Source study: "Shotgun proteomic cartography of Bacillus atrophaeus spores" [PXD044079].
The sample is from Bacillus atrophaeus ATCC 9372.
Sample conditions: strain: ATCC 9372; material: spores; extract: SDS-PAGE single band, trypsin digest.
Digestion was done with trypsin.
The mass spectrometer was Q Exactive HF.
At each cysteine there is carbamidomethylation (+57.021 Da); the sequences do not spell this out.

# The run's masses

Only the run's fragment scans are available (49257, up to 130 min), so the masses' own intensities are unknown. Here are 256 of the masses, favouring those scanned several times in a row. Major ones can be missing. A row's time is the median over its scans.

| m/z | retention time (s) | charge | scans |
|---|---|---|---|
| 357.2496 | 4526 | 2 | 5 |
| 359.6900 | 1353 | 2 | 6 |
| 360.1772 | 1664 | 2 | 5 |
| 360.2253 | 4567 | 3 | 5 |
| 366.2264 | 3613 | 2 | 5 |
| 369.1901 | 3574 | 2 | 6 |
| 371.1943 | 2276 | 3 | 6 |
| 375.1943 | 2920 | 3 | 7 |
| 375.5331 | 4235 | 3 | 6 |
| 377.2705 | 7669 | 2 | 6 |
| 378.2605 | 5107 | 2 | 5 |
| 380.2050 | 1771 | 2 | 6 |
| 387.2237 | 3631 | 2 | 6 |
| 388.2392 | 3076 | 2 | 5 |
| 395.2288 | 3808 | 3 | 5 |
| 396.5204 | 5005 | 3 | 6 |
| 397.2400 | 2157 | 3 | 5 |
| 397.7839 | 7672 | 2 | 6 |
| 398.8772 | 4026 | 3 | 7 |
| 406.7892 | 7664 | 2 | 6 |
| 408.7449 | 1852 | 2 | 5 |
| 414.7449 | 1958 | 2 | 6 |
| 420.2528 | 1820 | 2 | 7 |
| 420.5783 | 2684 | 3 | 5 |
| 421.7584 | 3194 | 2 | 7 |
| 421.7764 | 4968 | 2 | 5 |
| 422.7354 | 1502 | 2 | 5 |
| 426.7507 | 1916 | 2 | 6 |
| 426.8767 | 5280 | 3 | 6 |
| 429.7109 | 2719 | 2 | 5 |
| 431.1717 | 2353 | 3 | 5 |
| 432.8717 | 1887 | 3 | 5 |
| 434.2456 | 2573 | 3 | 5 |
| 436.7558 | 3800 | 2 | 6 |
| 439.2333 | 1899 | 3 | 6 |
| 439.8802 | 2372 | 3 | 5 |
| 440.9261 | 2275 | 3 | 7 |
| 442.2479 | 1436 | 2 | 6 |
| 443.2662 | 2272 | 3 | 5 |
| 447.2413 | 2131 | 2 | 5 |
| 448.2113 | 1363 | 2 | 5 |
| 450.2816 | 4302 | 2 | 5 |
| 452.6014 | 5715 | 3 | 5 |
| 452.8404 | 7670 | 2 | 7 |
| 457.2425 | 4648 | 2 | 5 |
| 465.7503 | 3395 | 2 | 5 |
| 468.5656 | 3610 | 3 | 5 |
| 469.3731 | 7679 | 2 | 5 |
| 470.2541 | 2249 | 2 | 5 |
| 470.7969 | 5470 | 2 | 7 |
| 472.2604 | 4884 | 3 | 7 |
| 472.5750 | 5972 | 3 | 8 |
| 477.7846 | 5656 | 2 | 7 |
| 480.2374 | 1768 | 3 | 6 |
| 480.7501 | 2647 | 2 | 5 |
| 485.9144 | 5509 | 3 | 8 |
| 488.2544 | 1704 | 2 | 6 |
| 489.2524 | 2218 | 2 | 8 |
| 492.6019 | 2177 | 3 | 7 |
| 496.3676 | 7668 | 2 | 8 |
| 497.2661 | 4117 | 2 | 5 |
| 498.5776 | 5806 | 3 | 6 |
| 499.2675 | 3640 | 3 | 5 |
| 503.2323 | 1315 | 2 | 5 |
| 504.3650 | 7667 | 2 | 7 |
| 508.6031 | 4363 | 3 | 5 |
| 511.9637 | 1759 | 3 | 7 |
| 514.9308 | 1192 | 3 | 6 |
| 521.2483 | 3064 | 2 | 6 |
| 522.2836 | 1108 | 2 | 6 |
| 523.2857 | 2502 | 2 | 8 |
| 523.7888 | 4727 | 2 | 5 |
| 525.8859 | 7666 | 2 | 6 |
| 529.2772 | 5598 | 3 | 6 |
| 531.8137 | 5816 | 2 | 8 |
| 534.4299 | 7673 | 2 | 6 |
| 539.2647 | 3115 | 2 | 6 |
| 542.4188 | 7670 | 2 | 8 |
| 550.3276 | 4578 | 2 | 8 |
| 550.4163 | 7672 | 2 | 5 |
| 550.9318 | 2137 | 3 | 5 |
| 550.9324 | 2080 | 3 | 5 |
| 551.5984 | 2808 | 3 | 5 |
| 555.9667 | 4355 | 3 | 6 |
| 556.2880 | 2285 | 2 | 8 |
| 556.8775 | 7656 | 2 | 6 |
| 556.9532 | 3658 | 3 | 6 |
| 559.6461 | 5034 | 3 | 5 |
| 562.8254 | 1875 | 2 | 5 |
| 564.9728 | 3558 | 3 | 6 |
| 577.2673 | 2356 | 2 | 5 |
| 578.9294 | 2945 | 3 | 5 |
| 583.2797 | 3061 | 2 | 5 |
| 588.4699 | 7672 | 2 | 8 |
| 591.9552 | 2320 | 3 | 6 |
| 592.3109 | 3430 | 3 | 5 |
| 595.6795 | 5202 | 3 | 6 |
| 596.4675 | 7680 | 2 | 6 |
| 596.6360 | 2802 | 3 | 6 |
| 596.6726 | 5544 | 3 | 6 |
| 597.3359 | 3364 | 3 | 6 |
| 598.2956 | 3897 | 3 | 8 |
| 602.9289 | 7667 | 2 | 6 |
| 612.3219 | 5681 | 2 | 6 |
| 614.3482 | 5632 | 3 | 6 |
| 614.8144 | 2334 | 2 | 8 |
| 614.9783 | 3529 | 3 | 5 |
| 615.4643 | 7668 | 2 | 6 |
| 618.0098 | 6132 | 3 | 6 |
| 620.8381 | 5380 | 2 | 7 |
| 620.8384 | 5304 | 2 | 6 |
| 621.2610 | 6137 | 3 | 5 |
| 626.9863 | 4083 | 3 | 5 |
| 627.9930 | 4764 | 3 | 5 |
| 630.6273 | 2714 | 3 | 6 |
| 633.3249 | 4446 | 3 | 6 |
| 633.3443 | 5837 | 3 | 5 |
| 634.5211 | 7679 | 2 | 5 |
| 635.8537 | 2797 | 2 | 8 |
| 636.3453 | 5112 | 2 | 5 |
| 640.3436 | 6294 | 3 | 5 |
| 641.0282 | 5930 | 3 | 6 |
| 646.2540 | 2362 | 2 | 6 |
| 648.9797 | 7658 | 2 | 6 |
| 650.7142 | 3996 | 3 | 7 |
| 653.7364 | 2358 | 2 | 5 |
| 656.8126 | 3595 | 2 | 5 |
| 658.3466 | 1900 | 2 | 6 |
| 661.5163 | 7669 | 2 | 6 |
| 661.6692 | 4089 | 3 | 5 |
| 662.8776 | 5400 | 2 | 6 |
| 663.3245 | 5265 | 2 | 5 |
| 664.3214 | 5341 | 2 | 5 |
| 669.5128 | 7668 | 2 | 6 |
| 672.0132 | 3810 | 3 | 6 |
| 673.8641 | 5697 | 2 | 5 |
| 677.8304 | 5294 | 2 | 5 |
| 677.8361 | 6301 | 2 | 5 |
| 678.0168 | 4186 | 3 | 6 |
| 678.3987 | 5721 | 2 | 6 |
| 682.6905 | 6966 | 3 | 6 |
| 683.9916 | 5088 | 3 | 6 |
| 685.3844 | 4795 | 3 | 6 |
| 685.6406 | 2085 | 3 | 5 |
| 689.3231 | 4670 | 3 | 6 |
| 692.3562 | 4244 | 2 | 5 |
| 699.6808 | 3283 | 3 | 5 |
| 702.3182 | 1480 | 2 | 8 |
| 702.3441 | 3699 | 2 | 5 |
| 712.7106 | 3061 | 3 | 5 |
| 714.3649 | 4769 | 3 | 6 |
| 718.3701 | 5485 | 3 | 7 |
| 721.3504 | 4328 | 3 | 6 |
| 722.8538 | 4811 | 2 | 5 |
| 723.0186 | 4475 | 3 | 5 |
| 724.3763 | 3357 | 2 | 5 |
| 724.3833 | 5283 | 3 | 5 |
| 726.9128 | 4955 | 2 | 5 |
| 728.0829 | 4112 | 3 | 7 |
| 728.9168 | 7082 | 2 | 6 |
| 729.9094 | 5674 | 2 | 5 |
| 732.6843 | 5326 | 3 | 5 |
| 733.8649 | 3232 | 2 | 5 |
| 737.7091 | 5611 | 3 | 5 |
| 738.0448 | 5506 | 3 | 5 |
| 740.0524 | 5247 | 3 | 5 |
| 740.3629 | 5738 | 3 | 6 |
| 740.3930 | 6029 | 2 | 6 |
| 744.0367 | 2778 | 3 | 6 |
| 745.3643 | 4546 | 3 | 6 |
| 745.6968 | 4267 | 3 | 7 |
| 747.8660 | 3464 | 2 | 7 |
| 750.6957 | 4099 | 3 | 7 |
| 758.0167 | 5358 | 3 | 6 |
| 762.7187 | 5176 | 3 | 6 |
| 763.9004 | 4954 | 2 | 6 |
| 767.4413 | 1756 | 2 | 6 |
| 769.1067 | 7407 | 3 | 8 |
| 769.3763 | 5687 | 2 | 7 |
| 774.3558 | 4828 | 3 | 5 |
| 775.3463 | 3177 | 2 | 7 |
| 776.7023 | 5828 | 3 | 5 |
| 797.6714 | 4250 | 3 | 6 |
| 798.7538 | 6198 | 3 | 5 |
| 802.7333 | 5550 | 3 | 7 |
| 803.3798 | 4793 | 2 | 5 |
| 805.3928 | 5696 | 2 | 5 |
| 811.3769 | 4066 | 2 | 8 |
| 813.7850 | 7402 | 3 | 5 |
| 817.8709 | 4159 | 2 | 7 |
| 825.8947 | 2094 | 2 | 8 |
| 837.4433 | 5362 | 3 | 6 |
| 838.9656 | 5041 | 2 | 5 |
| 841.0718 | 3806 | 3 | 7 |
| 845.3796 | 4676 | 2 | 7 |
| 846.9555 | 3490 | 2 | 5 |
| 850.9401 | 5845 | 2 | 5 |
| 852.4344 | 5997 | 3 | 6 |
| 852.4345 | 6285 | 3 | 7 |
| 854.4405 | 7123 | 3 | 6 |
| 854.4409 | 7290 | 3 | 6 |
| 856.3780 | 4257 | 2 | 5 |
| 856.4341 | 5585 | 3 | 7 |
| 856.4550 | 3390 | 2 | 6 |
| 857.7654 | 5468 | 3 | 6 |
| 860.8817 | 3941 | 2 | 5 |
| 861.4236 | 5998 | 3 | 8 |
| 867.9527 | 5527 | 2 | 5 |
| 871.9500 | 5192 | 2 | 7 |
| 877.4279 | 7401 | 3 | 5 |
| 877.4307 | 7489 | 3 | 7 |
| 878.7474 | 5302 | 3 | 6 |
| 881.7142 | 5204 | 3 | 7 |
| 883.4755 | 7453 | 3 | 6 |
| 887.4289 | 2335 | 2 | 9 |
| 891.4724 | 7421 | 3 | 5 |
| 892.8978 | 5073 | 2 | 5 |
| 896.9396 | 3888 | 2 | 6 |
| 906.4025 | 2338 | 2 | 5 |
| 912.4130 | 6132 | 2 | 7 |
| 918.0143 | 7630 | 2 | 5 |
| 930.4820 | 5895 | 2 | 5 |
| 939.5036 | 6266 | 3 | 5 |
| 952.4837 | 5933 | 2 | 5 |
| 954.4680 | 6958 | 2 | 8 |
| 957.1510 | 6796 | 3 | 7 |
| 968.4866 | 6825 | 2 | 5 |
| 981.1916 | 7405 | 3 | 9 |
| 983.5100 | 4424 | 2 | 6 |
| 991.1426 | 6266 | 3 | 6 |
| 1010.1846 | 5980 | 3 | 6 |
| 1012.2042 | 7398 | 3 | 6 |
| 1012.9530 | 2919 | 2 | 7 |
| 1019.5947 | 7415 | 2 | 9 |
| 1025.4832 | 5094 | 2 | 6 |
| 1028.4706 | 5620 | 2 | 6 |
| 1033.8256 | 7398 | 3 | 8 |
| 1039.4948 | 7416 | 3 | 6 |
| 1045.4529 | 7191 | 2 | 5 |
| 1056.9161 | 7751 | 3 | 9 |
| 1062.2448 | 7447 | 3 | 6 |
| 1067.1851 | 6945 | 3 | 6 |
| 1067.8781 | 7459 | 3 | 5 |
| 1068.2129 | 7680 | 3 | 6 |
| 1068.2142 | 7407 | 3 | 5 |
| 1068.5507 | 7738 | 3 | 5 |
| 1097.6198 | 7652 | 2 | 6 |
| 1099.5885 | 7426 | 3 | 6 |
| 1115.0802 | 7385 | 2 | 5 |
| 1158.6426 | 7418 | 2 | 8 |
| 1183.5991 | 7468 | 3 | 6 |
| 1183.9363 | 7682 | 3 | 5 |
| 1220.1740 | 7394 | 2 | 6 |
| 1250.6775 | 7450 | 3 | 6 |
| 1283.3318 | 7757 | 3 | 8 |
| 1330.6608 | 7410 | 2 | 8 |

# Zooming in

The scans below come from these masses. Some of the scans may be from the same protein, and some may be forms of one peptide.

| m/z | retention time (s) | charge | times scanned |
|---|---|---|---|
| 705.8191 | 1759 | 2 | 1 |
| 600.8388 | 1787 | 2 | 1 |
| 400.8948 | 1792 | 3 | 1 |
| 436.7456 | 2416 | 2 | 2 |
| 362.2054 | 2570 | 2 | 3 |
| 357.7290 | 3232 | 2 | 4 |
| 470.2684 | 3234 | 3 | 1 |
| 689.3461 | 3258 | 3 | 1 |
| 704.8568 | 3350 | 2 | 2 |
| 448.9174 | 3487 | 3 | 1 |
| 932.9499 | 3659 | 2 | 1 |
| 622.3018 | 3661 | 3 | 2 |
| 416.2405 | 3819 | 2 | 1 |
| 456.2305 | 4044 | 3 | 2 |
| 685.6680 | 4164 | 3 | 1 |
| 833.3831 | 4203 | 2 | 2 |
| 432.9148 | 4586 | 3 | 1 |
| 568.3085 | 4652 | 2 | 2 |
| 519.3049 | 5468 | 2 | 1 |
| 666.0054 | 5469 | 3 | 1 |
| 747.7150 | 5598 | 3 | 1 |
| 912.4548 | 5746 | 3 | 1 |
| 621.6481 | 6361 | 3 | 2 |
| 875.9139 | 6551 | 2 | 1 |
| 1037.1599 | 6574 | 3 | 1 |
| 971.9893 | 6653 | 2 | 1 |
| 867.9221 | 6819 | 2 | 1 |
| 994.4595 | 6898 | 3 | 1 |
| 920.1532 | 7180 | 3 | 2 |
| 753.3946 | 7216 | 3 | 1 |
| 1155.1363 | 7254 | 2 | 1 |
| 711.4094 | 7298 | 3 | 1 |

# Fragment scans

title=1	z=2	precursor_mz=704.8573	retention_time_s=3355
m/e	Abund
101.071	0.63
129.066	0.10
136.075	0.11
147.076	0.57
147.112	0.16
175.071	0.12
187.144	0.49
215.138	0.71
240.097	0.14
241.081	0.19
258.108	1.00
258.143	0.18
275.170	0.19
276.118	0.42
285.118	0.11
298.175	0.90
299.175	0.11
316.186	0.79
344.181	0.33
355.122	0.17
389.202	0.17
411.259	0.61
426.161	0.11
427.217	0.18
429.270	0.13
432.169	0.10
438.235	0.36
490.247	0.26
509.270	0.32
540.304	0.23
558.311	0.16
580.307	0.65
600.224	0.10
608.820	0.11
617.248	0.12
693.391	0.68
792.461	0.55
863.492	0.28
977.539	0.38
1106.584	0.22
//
Ranking: {"SSQENAVIAAYQK": "99%"}
Source protein: endopeptidase La (BATR1942_05310, A0ABM5LW87)
Ion assignments: internal-QE = 258.108; y6 = 693.391; y5 = 580.307; imm. Q = 101.071; a2 = 147.076; y7 = 792.461; y9 = 977.539; y3 = 438.235; y4 = 509.270; y8 = 863.492; y10 = 1106.584; y2 = 275.170; y2-NH3 = 258.143; y1 = 147.112; internal-QE-H2O = 240.097; b6 = 617.248; b2 = 175.071; y11-H2O(2+) = 608.820; imm. Y = 136.075; b3-H2O = 285.118; b4 = 432.169; b6-NH3 = 600.224

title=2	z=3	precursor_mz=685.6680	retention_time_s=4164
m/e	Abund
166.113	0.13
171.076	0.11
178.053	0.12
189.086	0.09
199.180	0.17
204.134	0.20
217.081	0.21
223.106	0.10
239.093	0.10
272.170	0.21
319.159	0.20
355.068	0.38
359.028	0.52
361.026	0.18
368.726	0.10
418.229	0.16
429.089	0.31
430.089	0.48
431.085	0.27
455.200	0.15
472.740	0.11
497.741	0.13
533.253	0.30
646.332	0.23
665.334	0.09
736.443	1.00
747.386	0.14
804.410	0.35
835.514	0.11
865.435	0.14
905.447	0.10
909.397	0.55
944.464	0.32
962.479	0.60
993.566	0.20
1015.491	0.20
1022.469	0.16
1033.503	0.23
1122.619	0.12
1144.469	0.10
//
Ranking: {"TDETKGYNIAGTGTIDVDGK": "99%"}
Source protein: endopeptidase La (BATR1942_05310, A0ABM5LW87)
Ion assignments: y10 = 962.479; b8 = 909.397; y8 = 804.410; y10-H2O = 944.464; y5 = 533.253; y6 = 646.332; y11 = 1033.503; b2 = 217.081; y3 = 319.159; y2 = 204.134; y11-H2O = 1015.491; b9 = 1022.469; y4 = 418.229; b8(2+) = 455.200; y7 = 747.386; y10-H2O(2+) = 472.740; y9 = 905.447; a2 = 189.086

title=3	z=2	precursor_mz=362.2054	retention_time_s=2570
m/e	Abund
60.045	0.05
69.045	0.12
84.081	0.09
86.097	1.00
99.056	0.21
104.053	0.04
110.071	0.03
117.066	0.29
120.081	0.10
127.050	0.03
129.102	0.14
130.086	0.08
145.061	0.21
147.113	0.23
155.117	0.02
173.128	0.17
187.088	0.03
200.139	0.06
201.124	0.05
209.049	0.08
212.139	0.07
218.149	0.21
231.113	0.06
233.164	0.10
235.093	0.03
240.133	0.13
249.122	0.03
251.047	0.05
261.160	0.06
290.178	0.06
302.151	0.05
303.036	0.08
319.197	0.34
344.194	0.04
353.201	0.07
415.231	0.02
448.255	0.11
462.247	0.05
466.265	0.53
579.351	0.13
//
Ranking: {"GSLFTAK": "99%"}
Source protein: Organic hydroperoxide resistance reductase B (BATR1942_04270, A0ABM5LV27)
Ion assignments: imm. L/I = 86.097; y4 = 466.265; y3 = 319.197; a2 = 117.066; y1 = 147.113; y2 = 218.149; b2 = 145.061; y1-H2O = 129.102; b3-H2O = 240.133; y5 = 579.351; y4-H2O = 448.255; imm. F = 120.081; internal-LF-CO = 233.164; imm. K-NH3 = 84.081; y1-NH3 = 130.086; prec-H2O(2+) = 353.201; internal-LF = 261.160; internal-FT-H2O = 231.113; y2-H2O = 200.139; y5(2+) = 290.178; y2-NH3 = 201.124; imm. S = 60.045; internal-FT = 249.122; b2-H2O = 127.050

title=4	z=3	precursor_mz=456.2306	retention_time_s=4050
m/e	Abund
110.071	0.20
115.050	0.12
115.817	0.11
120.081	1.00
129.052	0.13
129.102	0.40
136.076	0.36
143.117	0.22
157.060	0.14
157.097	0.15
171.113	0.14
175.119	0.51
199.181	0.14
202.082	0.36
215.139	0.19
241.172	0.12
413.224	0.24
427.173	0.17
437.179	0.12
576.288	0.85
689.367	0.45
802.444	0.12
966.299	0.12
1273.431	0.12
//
Ranking: {"SNFSEIIYTHR": "99%"}
Source protein: PLD phosphodiesterase domain-containing protein (BATR1942_18105, A0ABM5M324)
Ion assignments: imm. F = 120.081; y4 = 576.288; y1 = 175.119; y5 = 689.367; imm. Y = 136.076; b2 = 202.082; y3 = 413.224; imm. H = 110.071

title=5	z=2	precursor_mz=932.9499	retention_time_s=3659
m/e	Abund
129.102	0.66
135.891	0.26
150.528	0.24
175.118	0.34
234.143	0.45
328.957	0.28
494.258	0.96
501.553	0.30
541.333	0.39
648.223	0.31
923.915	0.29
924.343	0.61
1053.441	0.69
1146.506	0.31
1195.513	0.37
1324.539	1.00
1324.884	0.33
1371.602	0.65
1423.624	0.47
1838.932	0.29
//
Ranking: {"AKELVEAAHDFCPYSK": "85%"}
Source protein: Organic hydroperoxide resistance reductase B (BATR1942_04270, A0ABM5LV27)
Ion assignments: y4 = 494.258; y8 = 1053.441; y1-H2O = 129.102; y12 = 1423.624; y2 = 234.143; b5 = 541.333; y10 = 1195.513

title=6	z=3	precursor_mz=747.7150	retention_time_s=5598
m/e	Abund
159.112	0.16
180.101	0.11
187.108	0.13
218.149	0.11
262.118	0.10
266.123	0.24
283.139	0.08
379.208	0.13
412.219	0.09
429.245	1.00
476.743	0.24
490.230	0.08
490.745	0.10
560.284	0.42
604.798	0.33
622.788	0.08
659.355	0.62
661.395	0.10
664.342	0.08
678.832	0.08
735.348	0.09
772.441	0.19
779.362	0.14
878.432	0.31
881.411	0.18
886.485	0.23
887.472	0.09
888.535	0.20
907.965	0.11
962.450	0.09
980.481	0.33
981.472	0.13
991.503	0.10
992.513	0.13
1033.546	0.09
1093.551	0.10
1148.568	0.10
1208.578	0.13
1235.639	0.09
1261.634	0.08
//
Ranking: {"AGHIKSDDGVLDFNIVMPNAK": "99%"}
Source protein: Organic hydroperoxide resistance reductase B (BATR1942_04270, A0ABM5LV27)
Ion assignments: y4 = 429.245; y6 = 659.355; y5 = 560.284; b12(2+) = 604.798; b10 = 980.481; b3 = 266.123; y8 = 886.485; y7 = 772.441; b9 = 881.411; b4 = 379.208; b12 = 1208.578; y2 = 218.149; internal-FN = 262.118; b11 = 1093.551; b10(2+) = 490.745; y10 = 1148.568; b14(2+) = 735.348; y9 = 1033.546; b10-H2O = 962.450; y4-NH3 = 412.219; internal-LDFN = 490.230; internal-PNA = 283.139

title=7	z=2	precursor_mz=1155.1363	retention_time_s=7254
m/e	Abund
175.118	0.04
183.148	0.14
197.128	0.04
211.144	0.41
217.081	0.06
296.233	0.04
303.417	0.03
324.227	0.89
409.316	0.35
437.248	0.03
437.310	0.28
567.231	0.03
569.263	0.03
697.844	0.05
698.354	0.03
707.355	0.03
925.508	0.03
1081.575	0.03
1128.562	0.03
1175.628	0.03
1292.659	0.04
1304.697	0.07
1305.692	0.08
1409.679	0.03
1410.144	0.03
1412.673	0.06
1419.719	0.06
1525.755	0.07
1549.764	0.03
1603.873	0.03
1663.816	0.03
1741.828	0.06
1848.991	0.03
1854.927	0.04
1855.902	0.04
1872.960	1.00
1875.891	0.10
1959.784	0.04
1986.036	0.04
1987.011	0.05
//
Ranking: {"LPLIPLNEDERLSLSSAISEL": "90%"}
Source protein: 4-hydroxy-tetrahydrodipicolinate synthase (dapA, A0ABN3ZCG7)
Ion assignments: y17 = 1872.960; b3 = 324.227; b2 = 211.144; a4 = 409.316; b4 = 437.310; a2 = 183.148; y12 M+1 = 1305.692; y12 = 1304.697; internal-SE = 217.081; y13 = 1419.719; y18 = 1986.036; y17-H2O = 1854.927; y17-NH3 = 1855.902; a3 = 296.233; b17 = 1848.991

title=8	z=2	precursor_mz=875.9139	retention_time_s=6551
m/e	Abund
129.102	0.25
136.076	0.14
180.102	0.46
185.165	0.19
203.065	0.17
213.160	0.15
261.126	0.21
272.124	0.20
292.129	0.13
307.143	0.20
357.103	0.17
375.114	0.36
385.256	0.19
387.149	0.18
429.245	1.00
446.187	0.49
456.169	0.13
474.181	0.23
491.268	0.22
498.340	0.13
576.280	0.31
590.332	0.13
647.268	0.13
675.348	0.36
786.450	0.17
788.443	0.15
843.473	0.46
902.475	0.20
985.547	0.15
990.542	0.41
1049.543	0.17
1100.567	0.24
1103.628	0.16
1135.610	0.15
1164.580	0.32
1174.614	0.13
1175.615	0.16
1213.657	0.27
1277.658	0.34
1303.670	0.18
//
Ranking: {"SDDGVLDFNIVM(+15.99)PNAK": "90%"}
Source protein: Organic hydroperoxide resistance reductase B (BATR1942_04270, A0ABM5LV27)
Ion assignments: y4 = 429.245; a5 = 446.187; y6 = 675.348; b4 = 375.114; y11 = 1277.658; y10 = 1164.580; y5 = 576.280; y11-CH4SO = 1213.657; y1-H2O = 129.102; y10-CH4SO = 1100.567; b5 = 474.181; internal-DGV = 272.124; y8 = 902.475; internal-VL-CO = 185.165; internal-DDGV = 387.149; y9 = 1049.543; b4-H2O = 357.103; b2 = 203.065; y9-CH4SO = 985.547; internal-VL = 213.160; b5-H2O = 456.169

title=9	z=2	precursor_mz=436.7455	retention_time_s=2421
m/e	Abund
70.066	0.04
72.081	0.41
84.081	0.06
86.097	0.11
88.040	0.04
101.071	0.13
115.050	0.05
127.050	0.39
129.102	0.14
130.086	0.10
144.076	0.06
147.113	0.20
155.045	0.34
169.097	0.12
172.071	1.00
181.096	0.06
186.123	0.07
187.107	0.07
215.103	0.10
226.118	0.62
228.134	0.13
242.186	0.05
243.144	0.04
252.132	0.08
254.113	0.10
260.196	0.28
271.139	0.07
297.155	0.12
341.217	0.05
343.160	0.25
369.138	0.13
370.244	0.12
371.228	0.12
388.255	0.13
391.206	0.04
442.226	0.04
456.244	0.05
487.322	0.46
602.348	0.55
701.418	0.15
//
Ranking: {"GNVDVQLK": "99%"}
Source protein: Organic hydroperoxide resistance reductase B (BATR1942_04270, A0ABM5LV27)
Ion assignments: b2 = 172.071; y5 = 602.348; y4 = 487.322; imm. V = 72.081; b2-NH3 = 155.045; y2 = 260.196; internal-DVQ = 343.160; y1 = 147.113; y6 = 701.418; y1-H2O = 129.102; internal-VQ = 228.134; y3 = 388.255; imm. Q = 101.071; b4-NH3 = 369.138; y3-NH3 = 371.228; y3-H2O = 370.244; imm. L/I = 86.097; internal-VD = 215.103; b3-NH3 = 254.113; y1-NH3 = 130.086; internal-VD-CO = 187.107; b3 = 271.139; imm. K-NH3 = 84.081; a2 = 144.076; internal-DVQL = 456.244; y2-H2O = 242.186; internal-VQL = 341.217; a3 = 243.144; imm. D = 88.040; internal-VDVQ = 442.226

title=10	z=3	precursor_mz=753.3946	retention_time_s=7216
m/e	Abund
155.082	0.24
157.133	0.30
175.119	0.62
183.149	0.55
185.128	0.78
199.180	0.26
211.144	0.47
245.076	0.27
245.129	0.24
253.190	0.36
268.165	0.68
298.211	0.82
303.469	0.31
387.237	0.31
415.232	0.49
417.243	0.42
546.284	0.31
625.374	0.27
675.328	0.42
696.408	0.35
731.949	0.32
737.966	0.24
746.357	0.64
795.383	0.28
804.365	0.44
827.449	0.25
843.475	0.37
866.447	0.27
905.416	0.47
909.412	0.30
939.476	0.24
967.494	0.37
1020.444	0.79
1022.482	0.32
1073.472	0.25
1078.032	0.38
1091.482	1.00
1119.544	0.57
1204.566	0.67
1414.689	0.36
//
Ranking: unidentified

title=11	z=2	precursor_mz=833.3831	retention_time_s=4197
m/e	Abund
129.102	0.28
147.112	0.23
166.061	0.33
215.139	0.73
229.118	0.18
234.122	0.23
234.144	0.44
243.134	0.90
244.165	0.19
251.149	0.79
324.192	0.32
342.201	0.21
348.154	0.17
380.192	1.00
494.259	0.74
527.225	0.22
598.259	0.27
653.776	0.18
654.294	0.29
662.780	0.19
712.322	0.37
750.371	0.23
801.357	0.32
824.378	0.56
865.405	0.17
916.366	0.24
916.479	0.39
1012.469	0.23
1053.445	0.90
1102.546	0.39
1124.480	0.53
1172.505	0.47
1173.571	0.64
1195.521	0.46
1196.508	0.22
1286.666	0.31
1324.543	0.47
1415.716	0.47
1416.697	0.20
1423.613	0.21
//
Relative to scan 5, this peptide measures about 199.13 Da lighter. Recurring here: that scan's y2, y4, y8, y10 and y12. Shifted by that mass: that scan's b5 to 342.201 (b3 here).
Ranking: {"ELVEAAHDFCPYSK": "99%"}
Source protein: Organic hydroperoxide resistance reductase B (BATR1942_04270, A0ABM5LV27)
Ion assignments: y8 = 1053.445; b2 = 243.134; y4 = 494.259; a2 = 215.139; prec-H2O(2+) = 824.378; y9 = 1124.480; y11 = 1324.543; b10 = 1172.505; y10 = 1195.521; y2 = 234.144; y12(2+) = 712.322; y6 = 801.357; b3-H2O = 324.192; y5 = 654.294; y1-H2O = 129.102; y10(2+) = 598.259; y1 = 147.112; b7 = 750.371; b9 = 1012.469; y8(2+) = 527.225; y12 = 1423.613; b3 = 342.201; y11(2+) = 662.780; y11-H2O(2+) = 653.776; internal-VE = 229.118; b8 = 865.405; internal-PYS = 348.154
Apparently also in the isolation window: IHEIAGEPFNINSPK, 2+, precursor 833.43. Ions: y2 = 244.165; b2 = 251.149; b3 = 380.192; y10 = 1102.546; y12 = 1286.666; y13 = 1415.716

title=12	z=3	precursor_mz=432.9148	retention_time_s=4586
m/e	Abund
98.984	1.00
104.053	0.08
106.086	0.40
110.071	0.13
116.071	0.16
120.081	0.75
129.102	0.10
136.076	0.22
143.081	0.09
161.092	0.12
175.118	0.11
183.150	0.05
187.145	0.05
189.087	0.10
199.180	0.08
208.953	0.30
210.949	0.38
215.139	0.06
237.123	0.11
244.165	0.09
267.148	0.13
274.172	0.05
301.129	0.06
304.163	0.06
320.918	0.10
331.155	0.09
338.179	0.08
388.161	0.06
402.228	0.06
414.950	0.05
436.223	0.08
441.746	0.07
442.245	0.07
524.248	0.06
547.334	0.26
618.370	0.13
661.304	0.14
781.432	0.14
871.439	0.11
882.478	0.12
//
Ranking: {"STLLTYAPFKR": "99%"}
Source protein: IolR (BATR1942_17895, A0ABM5M347)
Ion assignments: imm. F = 120.081; y4 = 547.334; imm. Y = 136.076; y6 = 781.432; y5 = 618.370; y7 = 882.478; a2 = 161.092; y1 = 175.118; b2 = 189.087; y7(2+) M+1 = 442.245; y7(2+) = 441.746; y4(2+) = 274.172

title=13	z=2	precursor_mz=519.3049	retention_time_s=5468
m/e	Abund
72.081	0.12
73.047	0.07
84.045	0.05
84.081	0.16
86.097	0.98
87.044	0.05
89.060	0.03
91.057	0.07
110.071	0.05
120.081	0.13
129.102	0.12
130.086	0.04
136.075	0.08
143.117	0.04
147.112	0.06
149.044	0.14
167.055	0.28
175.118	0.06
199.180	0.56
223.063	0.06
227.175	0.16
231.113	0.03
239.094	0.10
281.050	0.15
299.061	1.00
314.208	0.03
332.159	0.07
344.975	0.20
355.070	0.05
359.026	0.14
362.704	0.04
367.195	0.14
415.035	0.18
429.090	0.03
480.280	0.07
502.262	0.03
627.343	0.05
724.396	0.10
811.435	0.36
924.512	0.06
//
Ranking: {"IISPFIGYK": "99%"}
Source protein: PLD phosphodiesterase domain-containing protein (BATR1942_18105, A0ABM5M324)
Ion assignments: imm. L/I = 86.097; a2 = 199.180; y7 = 811.435; b2 = 227.175; imm. K-NH3 = 84.081; y3 = 367.195; imm. F = 120.081; y1-H2O = 129.102; y6 = 724.396; imm. Y = 136.075; y4 = 480.280; internal-SPF = 332.159; y1 = 147.112; y8 = 924.512; y5 = 627.343; y1-NH3 = 130.086; y6(2+) = 362.704; b3 = 314.208

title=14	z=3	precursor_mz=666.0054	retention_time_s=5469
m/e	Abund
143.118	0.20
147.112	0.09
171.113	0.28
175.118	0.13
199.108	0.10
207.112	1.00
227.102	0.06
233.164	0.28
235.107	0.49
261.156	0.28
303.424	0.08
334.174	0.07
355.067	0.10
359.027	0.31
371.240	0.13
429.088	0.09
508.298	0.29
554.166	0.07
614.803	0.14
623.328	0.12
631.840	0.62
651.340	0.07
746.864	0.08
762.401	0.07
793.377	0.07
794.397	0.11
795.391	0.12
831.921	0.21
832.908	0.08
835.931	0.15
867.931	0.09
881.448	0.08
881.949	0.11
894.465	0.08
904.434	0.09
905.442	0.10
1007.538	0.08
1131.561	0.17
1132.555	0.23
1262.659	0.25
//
Ranking: {"SFVGIDDPGTLDKYNINK": "99%"}
Source protein: IolR (BATR1942_17895, A0ABM5M347)
Ion assignments: a2 = 207.112; y11(2+) = 631.840; b2 = 235.107; y2 = 261.156; internal-GI = 171.113; y11 = 1262.659; y15(2+) = 831.921; internal-GI-CO = 143.118; y11-NH3(2+) = 623.328; y16(2+) M+1 = 881.949; y14-H2O(2+) = 794.397; y1 = 147.112; y16(2+) = 881.448; y13(2+) = 746.864; y7 = 894.465; y8 = 1007.538; b3 = 334.174; y5 = 651.340; y6-NH3 = 762.401

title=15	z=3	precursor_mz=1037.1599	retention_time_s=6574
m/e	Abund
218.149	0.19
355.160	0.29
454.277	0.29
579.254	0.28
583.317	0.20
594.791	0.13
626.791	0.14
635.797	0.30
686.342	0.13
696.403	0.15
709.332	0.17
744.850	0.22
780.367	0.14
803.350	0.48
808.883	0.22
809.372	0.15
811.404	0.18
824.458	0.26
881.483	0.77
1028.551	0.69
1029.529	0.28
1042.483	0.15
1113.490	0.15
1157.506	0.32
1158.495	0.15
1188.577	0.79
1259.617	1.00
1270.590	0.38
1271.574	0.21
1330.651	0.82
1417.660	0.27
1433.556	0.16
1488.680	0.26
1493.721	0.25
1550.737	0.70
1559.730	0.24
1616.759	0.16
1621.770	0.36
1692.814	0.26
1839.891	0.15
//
Ranking: {"KDGETGTNPEQLFAAGYAACFGGALEHVAK": "99%"}
Source protein: Organic hydroperoxide resistance reductase B (BATR1942_04270, A0ABM5LV27)
Ion assignments: y12 = 1259.617; y13 = 1330.651; y11 = 1188.577; y9 = 881.483; y15 = 1550.737; y10 = 1028.551; b8 = 803.350; b12 = 1270.590; y16 = 1621.770; b11 = 1157.506; b12(2+) = 635.797; y4 = 454.277; internal-PEQ = 355.160; b11(2+) = 579.254; b13 = 1417.660; b14 = 1488.680; y17 = 1692.814; y8 = 824.458; y14 = 1493.721; b15 = 1559.730; b16(2+) = 808.883; b14(2+) = 744.850; y5 = 583.317; y2 = 218.149; b13(2+) = 709.332; b16 = 1616.759; y6 = 696.403; y18 = 1839.891; b15(2+) = 780.367; b12-H2O(2+) = 626.791; y11(2+) = 594.791

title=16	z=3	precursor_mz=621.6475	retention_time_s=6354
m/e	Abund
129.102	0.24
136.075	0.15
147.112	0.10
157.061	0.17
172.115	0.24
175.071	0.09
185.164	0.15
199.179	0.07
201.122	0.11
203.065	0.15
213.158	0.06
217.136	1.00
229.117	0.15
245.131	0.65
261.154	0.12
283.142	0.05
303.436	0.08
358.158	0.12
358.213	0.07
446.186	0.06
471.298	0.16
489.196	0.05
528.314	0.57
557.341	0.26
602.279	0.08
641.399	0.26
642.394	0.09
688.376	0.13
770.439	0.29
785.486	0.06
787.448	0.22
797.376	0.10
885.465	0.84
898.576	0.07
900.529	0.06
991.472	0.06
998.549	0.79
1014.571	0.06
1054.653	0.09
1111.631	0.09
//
Relative to scan 8, the neutral mass is about 112.11 Da heavier. Recurring here: scan 8's b2. Shifted by that mass: that scan's y5 to 688.376 (y6 here), y6 to 787.448 (y7 here), y8 to 1014.571 (y9 here).
Ranking: {"SDDGVLDFNIVMPNAKK": "90%"}
Source protein: Organic hydroperoxide resistance reductase B (BATR1942_04270, A0ABM5LV27)
Ion assignments: y5 = 557.341; y1-H2O = 129.102; y7 = 787.448; b2 = 203.065; y6 = 688.376; y1 = 147.112; a2 = 175.071; y8 = 900.529; y9 = 1014.571

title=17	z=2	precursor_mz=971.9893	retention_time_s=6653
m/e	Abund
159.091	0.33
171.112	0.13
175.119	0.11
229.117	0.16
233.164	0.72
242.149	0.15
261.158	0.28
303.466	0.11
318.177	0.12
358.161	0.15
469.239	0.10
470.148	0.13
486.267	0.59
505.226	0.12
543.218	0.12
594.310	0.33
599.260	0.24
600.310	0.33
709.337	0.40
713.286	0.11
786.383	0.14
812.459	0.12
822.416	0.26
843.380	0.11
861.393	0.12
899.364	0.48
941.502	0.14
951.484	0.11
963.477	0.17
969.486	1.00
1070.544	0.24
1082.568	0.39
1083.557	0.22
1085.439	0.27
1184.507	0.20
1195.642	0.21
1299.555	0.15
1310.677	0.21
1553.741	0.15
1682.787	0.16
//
Ranking: {"FIEDQDLIFIDSGTTTK": "99%"}
Source protein: IolR (BATR1942_17895, A0ABM5M347)
Ion assignments: y9 = 969.486; a2 = 233.164; y7 = 709.337; y10 = 1082.568; y6 = 594.310; b2 = 261.158; y8 = 822.416; y12 = 1310.677; y11 = 1195.642; prec-NH3(2+) = 963.477; internal-DL = 229.117; y15 = 1682.787; internal-IED = 358.161; y14 = 1553.741; b7 = 861.393; b4 = 505.226; b7-H2O = 843.380; y9-H2O = 951.484

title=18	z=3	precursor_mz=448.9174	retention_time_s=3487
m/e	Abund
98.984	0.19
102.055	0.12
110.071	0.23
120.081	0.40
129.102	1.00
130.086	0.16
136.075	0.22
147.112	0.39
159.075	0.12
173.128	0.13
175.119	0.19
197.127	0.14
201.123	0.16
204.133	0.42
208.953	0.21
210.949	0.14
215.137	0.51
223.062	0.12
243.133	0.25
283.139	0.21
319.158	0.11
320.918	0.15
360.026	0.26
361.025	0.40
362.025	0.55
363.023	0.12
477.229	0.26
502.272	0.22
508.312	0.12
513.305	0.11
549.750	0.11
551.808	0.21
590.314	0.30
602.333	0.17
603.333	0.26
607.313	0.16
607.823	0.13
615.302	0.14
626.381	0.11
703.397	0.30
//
Ranking: {"IEVGDKIISADGK": "99%"}
Source protein: endopeptidase La (BATR1942_05310, A0ABM5LW87)
Ion assignments: y1-H2O = 129.102; a2 = 215.137; y2 = 204.133; y1 = 147.112; y7 = 703.397; y6 = 590.314; y5 = 477.229; b2 = 243.133; y10(2+) = 502.272; y11(2+) = 551.808; y1-NH3 = 130.086; imm. E = 102.055; y3 = 319.158

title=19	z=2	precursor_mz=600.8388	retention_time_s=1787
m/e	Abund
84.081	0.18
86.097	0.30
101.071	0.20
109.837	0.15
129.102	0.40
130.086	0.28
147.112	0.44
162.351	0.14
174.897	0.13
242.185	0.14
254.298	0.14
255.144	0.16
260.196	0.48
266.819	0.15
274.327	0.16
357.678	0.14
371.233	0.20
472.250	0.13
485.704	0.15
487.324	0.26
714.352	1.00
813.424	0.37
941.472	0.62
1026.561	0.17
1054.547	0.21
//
Relative to scan 9, this peptide measures about 328.19 Da heavier. Recurring here: that scan's y1, y2 and y4.
Ranking: {"ATRGNVDVQLK": "90%"}
Source protein: Organic hydroperoxide resistance reductase B (BATR1942_04270, A0ABM5LV27)
Ion assignments: b7 = 714.352; b9 = 941.472; y2 = 260.196; y1 = 147.112; y1-H2O = 129.102; b8 = 813.424; imm. L/I = 86.097; y1-NH3 = 130.086; y4 = 487.324; b10 = 1054.547; imm. Q = 101.071; y3-NH3 = 371.233; imm. K-NH3 = 84.081; a10 = 1026.561; y2-H2O = 242.185; b7(2+) = 357.678

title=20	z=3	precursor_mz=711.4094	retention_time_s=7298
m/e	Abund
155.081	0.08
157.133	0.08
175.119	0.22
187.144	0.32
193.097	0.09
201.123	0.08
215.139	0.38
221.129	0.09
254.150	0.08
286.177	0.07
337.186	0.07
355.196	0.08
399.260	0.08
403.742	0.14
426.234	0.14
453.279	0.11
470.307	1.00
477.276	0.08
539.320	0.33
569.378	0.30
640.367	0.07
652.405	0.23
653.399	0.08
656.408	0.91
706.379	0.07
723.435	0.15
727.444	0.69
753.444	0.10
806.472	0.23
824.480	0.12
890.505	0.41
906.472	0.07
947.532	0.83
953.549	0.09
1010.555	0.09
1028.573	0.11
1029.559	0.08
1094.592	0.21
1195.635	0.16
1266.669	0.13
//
Ranking: {"ITPGVTALLATFGYASVPVVR": "99%"}
Source protein: Molybdopterin molybdenumtransferase (BATR1942_04905, A0ABM5LW08)
Ion assignments: y4 = 470.307; y6 = 656.408; y9 = 947.532; y7 = 727.444; y8 = 890.505; b2 = 215.139; internal-PGVTAL = 539.320; a2 = 187.144; y5 = 569.378; y1 = 175.119; y10 = 1094.592; y11 = 1195.635; internal-PGVTA = 426.234; y12 = 1266.669; y4-NH3 = 453.279; b8 = 753.444; internal-PGV = 254.150; internal-TPGV = 355.196; internal-TALL = 399.260; internal-VT = 201.123; internal-PG = 155.081; internal-TAL = 286.177; b7 = 640.367

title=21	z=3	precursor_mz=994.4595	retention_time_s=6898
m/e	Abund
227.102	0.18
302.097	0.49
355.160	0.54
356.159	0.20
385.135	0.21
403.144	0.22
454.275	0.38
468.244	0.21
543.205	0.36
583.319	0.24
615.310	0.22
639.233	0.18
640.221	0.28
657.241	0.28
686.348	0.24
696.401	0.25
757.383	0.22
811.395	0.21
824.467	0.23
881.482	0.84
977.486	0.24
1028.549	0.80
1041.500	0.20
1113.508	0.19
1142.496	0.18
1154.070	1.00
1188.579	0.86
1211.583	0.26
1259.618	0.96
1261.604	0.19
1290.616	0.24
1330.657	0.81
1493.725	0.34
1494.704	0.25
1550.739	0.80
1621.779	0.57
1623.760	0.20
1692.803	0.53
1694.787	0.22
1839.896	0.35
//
Against scan 15, the neutral mass is about 128.10 Da lighter. Recurring here: that scan's y11, y12, y13, y14, y15, y16, y17 and y18. Shifted by that mass: that scan's b12 to 1142.496 (b11 here).
Ranking: {"DGETGTNPEQLFAAGYAACFGGALEHVAK": "99%"}
Source protein: Organic hydroperoxide resistance reductase B (BATR1942_04270, A0ABM5LV27)
Ion assignments: y22(2+) = 1154.070; y12 = 1259.618; y11 = 1188.579; y9 = 881.482; y13 = 1330.657; y10 = 1028.549; y15 = 1550.739; y16 = 1621.779; internal-PEQ = 355.160; y17 = 1692.803; b3 = 302.097; y4 = 454.275; b6-H2O = 543.205; y18 = 1839.896; y14 = 1493.725; b7-H2O = 657.241; y6 = 696.401; y5 = 583.319; internal-PEQLFA = 686.348; y8 = 824.467; b4 = 403.144; internal-PEQLF = 615.310; b4-H2O = 385.135; internal-PEQL = 468.244; y16(2+) = 811.395; y24(2+) = 1261.604; b11 = 1142.496; internal-PE = 227.102

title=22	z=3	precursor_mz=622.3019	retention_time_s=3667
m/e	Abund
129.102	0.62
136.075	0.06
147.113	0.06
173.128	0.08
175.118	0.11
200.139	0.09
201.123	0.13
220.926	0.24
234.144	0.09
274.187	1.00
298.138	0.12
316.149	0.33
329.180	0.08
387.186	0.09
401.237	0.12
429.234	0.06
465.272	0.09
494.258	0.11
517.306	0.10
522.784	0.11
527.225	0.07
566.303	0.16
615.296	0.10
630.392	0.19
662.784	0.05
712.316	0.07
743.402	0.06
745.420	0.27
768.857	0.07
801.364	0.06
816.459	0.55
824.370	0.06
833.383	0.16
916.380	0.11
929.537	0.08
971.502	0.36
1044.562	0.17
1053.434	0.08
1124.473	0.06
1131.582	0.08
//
The same neutral mass as scan 5, in a different charge state and at about the same time. The peaks in common include that scan's y2, y4 and y8.
Ranking: {"AKELVEAAHDFCPYSK": "99%"}
Source protein: Organic hydroperoxide resistance reductase B (BATR1942_04270, A0ABM5LV27)
Ion assignments: y1-H2O = 129.102; y14(2+) = 833.383; y4 = 494.258; y7 = 916.380; b2 = 200.139; y2 = 234.144; b3 = 329.180; y8 = 1053.434; y12(2+) = 712.316; y13(2+) = 768.857; y8(2+) = 527.225; imm. Y = 136.075; y1 = 147.113; y9 = 1124.473; y14-H2O(2+) = 824.370; y6 = 801.364; y11(2+) = 662.784
Apparently also in the isolation window: LSDIADIKDVR, 2+, precursor 622.85. Ions: y1 = 175.118; b2 = 201.123; y2 = 274.187; b3 = 316.149; b4 = 429.234; y4 = 517.306; b6 = 615.296; y5 = 630.392; y6 = 745.420; y7 = 816.459; y8 = 929.537; b9 = 971.502; y9 = 1044.562

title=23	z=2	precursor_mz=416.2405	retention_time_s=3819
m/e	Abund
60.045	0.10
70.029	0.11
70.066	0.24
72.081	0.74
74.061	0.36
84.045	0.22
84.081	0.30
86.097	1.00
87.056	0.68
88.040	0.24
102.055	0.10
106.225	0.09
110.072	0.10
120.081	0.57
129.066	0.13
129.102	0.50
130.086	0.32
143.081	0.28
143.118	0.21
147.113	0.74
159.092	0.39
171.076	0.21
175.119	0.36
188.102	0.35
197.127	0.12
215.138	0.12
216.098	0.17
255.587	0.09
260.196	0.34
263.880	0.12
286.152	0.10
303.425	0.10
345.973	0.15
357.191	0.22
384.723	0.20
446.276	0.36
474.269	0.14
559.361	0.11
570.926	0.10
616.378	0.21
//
Ranking: {"NTGIWLK": "99%"}
Source protein: PLD phosphodiesterase domain-containing protein (BATR1942_18105, A0ABM5M324)
Ion assignments: imm. L/I = 86.097; y1 = 147.113; a1 = 87.056; y1-H2O = 129.102; imm. W = 159.092; imm. T = 74.061; y3 = 446.276; a2 = 188.102; y2 = 260.196; y1-NH3 = 130.086; imm. K-NH3 = 84.081; internal-GIW = 357.191; y5 = 616.378; b2 = 216.098; y4 = 559.361

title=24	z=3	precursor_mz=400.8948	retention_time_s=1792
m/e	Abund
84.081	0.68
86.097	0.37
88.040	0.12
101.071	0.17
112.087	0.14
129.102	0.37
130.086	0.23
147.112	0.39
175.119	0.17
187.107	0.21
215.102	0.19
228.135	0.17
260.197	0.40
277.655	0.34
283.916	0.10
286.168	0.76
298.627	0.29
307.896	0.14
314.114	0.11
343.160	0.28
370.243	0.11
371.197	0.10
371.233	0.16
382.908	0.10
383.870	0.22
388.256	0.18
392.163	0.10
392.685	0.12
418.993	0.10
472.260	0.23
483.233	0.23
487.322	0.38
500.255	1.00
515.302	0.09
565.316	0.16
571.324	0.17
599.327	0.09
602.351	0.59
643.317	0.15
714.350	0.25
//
Same neutral mass as scan 19, at another charge and at about the same time. The peaks in common include that scan's b7, y1, y2 and y4.
Ranking: {"ATRGNVDVQLK": "99%"}
Source protein: Organic hydroperoxide resistance reductase B (BATR1942_04270, A0ABM5LV27)
Ion assignments: b5 = 500.255; imm. K-NH3 = 84.081; y5 = 602.351; y2 = 260.197; y1 = 147.112; y4 = 487.322; imm. L/I = 86.097; y1-H2O = 129.102; internal-DVQ = 343.160; b7 = 714.350; y1-NH3 = 130.086; b5-NH3 = 483.233; a5 = 472.260; internal-VD-CO = 187.107; internal-VD = 215.102; y3 = 388.256; imm. Q = 101.071; internal-VQ = 228.135; y3-NH3 = 371.233; y10(2+) = 565.316; imm. R-NH3 = 112.087; imm. D = 88.040; y3-H2O = 370.243; b6 = 599.327

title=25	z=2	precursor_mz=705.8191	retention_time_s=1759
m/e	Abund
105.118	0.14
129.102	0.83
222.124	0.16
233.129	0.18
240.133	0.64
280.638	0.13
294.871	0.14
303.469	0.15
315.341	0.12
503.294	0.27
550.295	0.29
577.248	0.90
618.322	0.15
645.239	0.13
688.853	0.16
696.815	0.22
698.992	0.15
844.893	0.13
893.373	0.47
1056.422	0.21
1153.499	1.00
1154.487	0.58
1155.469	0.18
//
Ranking: {"EKPYCDDAVTGR": "90%"}
Source protein: PLD phosphodiesterase domain-containing protein (BATR1942_18105, A0ABM5M324)
Ion assignments: y10 = 1153.499; y10(2+) = 577.248; b2-H2O = 240.133; y8 = 893.373; y5 = 503.294; prec-H2O(2+) = 696.815; y9 = 1056.422; y6 = 618.322

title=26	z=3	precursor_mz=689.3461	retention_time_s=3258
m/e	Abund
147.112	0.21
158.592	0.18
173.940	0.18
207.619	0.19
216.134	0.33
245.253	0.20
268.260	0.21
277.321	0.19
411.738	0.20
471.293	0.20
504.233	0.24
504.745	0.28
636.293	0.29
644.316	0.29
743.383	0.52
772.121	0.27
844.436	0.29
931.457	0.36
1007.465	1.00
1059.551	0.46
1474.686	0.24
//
Ranking: {"RVDCIVTSKPLDEEYNK": "90%"}
Source protein: IolR (BATR1942_17895, A0ABM5M347)
Ion assignments: y8 = 1007.465; b6 = 743.383; b9 = 1059.551; b8 = 931.457; internal-SK = 216.134; b5 = 644.316; b7 = 844.436; y8(2+) = 504.233; y1 = 147.112

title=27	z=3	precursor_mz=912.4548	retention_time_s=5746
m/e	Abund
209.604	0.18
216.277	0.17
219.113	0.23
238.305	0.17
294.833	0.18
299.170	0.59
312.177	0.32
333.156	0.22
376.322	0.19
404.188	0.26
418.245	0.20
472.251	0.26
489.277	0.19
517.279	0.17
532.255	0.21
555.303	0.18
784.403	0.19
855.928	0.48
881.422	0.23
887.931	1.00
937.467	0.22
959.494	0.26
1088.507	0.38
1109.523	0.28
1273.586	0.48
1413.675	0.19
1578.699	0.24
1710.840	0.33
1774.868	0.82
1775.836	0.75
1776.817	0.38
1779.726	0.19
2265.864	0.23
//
Ranking: unassigned

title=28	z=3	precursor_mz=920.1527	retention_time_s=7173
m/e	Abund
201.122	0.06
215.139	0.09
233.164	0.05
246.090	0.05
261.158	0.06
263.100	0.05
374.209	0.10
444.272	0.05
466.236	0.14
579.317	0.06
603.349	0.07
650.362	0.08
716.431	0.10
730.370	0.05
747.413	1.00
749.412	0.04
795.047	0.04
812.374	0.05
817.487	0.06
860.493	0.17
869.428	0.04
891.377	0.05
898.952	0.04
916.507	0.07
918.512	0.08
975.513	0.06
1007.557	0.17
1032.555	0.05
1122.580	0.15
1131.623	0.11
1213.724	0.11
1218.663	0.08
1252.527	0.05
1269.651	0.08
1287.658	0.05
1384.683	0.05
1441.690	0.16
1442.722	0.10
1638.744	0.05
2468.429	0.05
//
Ranking: {"KVDFLLTTGGVSVGDFDFLPAIYQR": "99%"}
Source protein: Molybdopterin molybdenumtransferase (BATR1942_04905, A0ABM5LW08)
Ion assignments: y6 = 747.413; y7 = 860.493; y8 = 1007.557; y12 = 1441.690; y9 = 1122.580; y3 = 466.236; b11 = 1131.623; y6(2+) = 374.209; b6 = 716.431; internal-LT = 215.139; b8 = 918.512; y10 = 1269.651; y5 = 650.362; b12 = 1218.663; b5 = 603.349; internal-FL = 261.158; b7 = 817.487; y4 = 579.317; b10 = 1032.555; y11 = 1384.683; internal-FL-CO = 233.164; internal-DF = 263.100; y6-NH3 = 730.370

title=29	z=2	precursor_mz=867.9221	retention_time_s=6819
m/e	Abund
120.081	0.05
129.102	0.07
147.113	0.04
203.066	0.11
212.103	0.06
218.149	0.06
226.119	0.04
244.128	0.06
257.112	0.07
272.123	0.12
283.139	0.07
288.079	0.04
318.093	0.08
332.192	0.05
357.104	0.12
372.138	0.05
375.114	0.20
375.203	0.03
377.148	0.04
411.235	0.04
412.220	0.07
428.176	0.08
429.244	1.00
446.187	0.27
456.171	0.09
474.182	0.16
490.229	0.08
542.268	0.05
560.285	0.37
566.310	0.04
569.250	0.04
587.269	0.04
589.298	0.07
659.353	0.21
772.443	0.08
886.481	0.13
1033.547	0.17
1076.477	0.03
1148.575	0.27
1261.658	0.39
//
Against scan 8, this peptide measures about 15.98 Da lighter. Shared peaks include that scan's b2, b4, b5 and y4. Shifted by that mass: that scan's y5 to 560.285, y6 to 659.353, y8 to 886.481, y9 to 1033.547, y10 to 1148.575.
Ranking: {"SDDGVLDFNIVMPNAK": "99%"}
Source protein: Organic hydroperoxide resistance reductase B (BATR1942_04270, A0ABM5LV27)
Ion assignments: y4 = 429.244; y11 = 1261.658; y5 = 560.285; y10 = 1148.575; a5 = 446.187; y6 = 659.353; b4 = 375.114; y9 = 1033.547; b5 = 474.182; y8 = 886.481; internal-DGV = 272.123; b4-H2O = 357.104; b2 = 203.066; b5-H2O = 456.171; y7 = 772.443; internal-LDFN = 490.229; b3 = 318.093; internal-PNA = 283.139; y1-H2O = 129.102; y4-NH3 = 412.220; internal-PN = 212.103; y2 = 218.149; y3 = 332.192; imm. F = 120.081; b6 = 587.269; y4-H2O = 411.235; b6-H2O = 569.250; internal-DFN = 377.148; y1 = 147.113; internal-FNI = 375.203

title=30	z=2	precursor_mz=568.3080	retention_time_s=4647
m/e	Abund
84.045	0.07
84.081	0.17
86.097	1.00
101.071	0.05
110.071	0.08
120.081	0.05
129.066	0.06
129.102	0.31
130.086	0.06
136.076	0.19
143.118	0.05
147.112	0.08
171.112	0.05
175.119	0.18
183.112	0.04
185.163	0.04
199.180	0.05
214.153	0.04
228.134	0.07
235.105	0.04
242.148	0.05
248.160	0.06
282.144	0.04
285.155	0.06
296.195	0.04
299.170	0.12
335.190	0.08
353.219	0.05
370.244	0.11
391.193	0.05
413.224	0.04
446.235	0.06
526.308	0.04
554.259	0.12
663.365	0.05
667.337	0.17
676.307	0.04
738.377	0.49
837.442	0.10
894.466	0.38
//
Ranking: {"AGIGVALYTDR": "99%"}
Source protein: endopeptidase La (BATR1942_05310, A0ABM5LW87)
Ion assignments: imm. L/I = 86.097; y6 = 738.377; y8 = 894.466; imm. Y = 136.076; y1 = 175.119; y5 = 667.337; y4 = 554.259; b4 = 299.170; y7 = 837.442; internal-GIG = 228.134; b2 = 129.066; internal-GI-CO = 143.118; b3 = 242.148; y3 = 391.193; internal-GI = 171.112; a2 = 101.071; a3 = 214.153

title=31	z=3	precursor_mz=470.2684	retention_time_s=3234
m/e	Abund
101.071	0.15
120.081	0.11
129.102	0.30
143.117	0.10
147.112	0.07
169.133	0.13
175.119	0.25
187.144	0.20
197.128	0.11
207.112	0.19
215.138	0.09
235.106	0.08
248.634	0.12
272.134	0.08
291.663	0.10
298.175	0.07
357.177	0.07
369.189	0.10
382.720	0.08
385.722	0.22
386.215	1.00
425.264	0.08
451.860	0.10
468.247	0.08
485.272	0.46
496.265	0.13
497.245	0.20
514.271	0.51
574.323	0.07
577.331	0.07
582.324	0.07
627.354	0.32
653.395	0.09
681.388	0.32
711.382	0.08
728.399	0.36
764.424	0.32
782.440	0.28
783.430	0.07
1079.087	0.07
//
Ranking: {"KNELPVTIQPNR": "99%"}
Source protein: PLD phosphodiesterase domain-containing protein (BATR1942_18105, A0ABM5M324)
Ion assignments: y3 = 386.215; y4 = 514.271; b4 = 485.272; y6 = 728.399; y5 = 627.354; b7-H2O = 764.424; b6 = 681.388; b7 = 782.440; y1 = 175.119; internal-TI-CO = 187.144; y4-NH3 = 497.245; imm. Q = 101.071; internal-PV-CO = 169.133; y4-H2O = 496.265; internal-PV = 197.128; y3-NH3 = 369.189; b5(2+) = 291.663; a6 = 653.395; internal-TI = 215.138; y2-NH3 = 272.134; b4-NH3 = 468.247; y6-NH3 = 711.382; b7-H2O(2+) = 382.720; internal-PVT = 298.175; b5 = 582.324; internal-NEL = 357.177

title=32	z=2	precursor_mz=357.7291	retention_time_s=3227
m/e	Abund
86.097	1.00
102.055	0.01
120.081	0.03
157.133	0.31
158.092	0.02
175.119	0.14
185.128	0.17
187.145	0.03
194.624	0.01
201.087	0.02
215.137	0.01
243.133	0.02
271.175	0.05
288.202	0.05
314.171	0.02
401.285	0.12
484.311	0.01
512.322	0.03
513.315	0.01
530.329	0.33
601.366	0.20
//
Ranking: {"LTPAGKK": "85%"}
Source protein: Transcriptional regulator (BATR1942_02900, A0ABM5LUN5)
Ion assignments: imm. L/I = 86.097; y6 = 601.366; a2 = 187.145; b2 = 215.137

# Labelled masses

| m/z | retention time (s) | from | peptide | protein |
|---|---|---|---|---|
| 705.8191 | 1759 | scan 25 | EKPYCDDAVTGR | PLD phosphodiesterase domain-containing protein (A0ABM5M324) |
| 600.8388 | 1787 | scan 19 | ATRGNVDVQLK | Organic hydroperoxide resistance reductase B (A0ABM5LV27) |
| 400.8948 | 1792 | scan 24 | ATRGNVDVQLK | Organic hydroperoxide resistance reductase B (A0ABM5LV27) |
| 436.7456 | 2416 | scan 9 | GNVDVQLK | Organic hydroperoxide resistance reductase B (A0ABM5LV27) |
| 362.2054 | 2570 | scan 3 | GSLFTAK | Organic hydroperoxide resistance reductase B (A0ABM5LV27) |
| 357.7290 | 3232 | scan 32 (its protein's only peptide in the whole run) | LTPAGKK | Transcriptional regulator (A0ABM5LUN5) (rests on one peptide) |
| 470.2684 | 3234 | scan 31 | KNELPVTIQPNR | PLD phosphodiesterase domain-containing protein (A0ABM5M324) |
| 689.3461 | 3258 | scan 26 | RVDCIVTSKPLDEEYNK | IolR (A0ABM5M347) |
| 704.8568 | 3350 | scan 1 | SSQENAVIAAYQK | endopeptidase La (A0ABM5LW87) |
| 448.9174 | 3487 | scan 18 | IEVGDKIISADGK | endopeptidase La (A0ABM5LW87) |
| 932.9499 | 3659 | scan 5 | AKELVEAAHDFCPYSK | Organic hydroperoxide resistance reductase B (A0ABM5LV27) |
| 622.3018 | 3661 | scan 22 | AKELVEAAHDFCPYSK | Organic hydroperoxide resistance reductase B (A0ABM5LV27) |
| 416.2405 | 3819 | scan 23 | NTGIWLK | PLD phosphodiesterase domain-containing protein (A0ABM5M324) |
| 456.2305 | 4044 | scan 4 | SNFSEIIYTHR | PLD phosphodiesterase domain-containing protein (A0ABM5M324) |
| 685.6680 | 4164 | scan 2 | TDETKGYNIAGTGTIDVDGK | endopeptidase La (A0ABM5LW87) |
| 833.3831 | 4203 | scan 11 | ELVEAAHDFCPYSK | Organic hydroperoxide resistance reductase B (A0ABM5LV27) |
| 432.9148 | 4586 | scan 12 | STLLTYAPFKR | IolR (A0ABM5M347) |
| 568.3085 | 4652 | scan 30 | AGIGVALYTDR | endopeptidase La (A0ABM5LW87) |
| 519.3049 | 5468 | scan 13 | IISPFIGYK | PLD phosphodiesterase domain-containing protein (A0ABM5M324) |
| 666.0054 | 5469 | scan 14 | SFVGIDDPGTLDKYNINK | IolR (A0ABM5M347) |
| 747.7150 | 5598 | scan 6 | AGHIKSDDGVLDFNIVMPNAK | Organic hydroperoxide resistance reductase B (A0ABM5LV27) |
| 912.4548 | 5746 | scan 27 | unlabelled | - |
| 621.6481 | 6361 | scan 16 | SDDGVLDFNIVMPNAKK | Organic hydroperoxide resistance reductase B (A0ABM5LV27) |
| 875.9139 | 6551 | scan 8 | SDDGVLDFNIVM(+15.99)PNAK | Organic hydroperoxide resistance reductase B (A0ABM5LV27) |
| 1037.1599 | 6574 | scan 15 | KDGETGTNPEQLFAAGYAACFGGALEHVAK | Organic hydroperoxide resistance reductase B (A0ABM5LV27) |
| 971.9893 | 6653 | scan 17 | FIEDQDLIFIDSGTTTK | IolR (A0ABM5M347) |
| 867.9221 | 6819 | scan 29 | SDDGVLDFNIVMPNAK | Organic hydroperoxide resistance reductase B (A0ABM5LV27) |
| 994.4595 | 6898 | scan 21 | DGETGTNPEQLFAAGYAACFGGALEHVAK | Organic hydroperoxide resistance reductase B (A0ABM5LV27) |
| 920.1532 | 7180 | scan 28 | KVDFLLTTGGVSVGDFDFLPAIYQR | Molybdopterin molybdenumtransferase (A0ABM5LW08) |
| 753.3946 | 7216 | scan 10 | unlabelled | - |
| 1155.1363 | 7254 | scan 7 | LPLIPLNEDERLSLSSAISEL | dapA |
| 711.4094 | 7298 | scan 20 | ITPGVTALLATFGYASVPVVR | Molybdopterin molybdenumtransferase (A0ABM5LW08) |

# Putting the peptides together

- Scans 1, 2, 18 and 30: 4 peptides of endopeptidase La (BATR1942_05310, A0ABM5LW87). These scans cover residues 108-120, 147-159, 207-217 and 252-271 of its 343 residues.
- Scans 3, 5, 6, 8, 9, 11, 15, 16, 19, 21, 22, 24 and 29: 10 peptides of Organic hydroperoxide resistance reductase B (BATR1942_04270, A0ABM5LV27). These scans cover residues 2-8, 16-66 and 109-135 of its 137 residues.
- Scans 4, 13, 23, 25 and 31: 5 peptides of PLD phosphodiesterase domain-containing protein (BATR1942_18105, A0ABM5M324). These scans cover residues 27-35, 161-172, 181-192, 232-238 and 364-374 of its 405 residues.
- Scans 12, 14, 17 and 26: 4 peptides of IolR (BATR1942_17895, A0ABM5M347). These scans cover residues 87-103, 149-166 and 213-239 of its 253 residues.
- Scans 20 and 28: 2 peptides of Molybdopterin molybdenumtransferase (BATR1942_04905, A0ABM5LW08). These scans cover residues 164-184 and 251-275 of its 430 residues.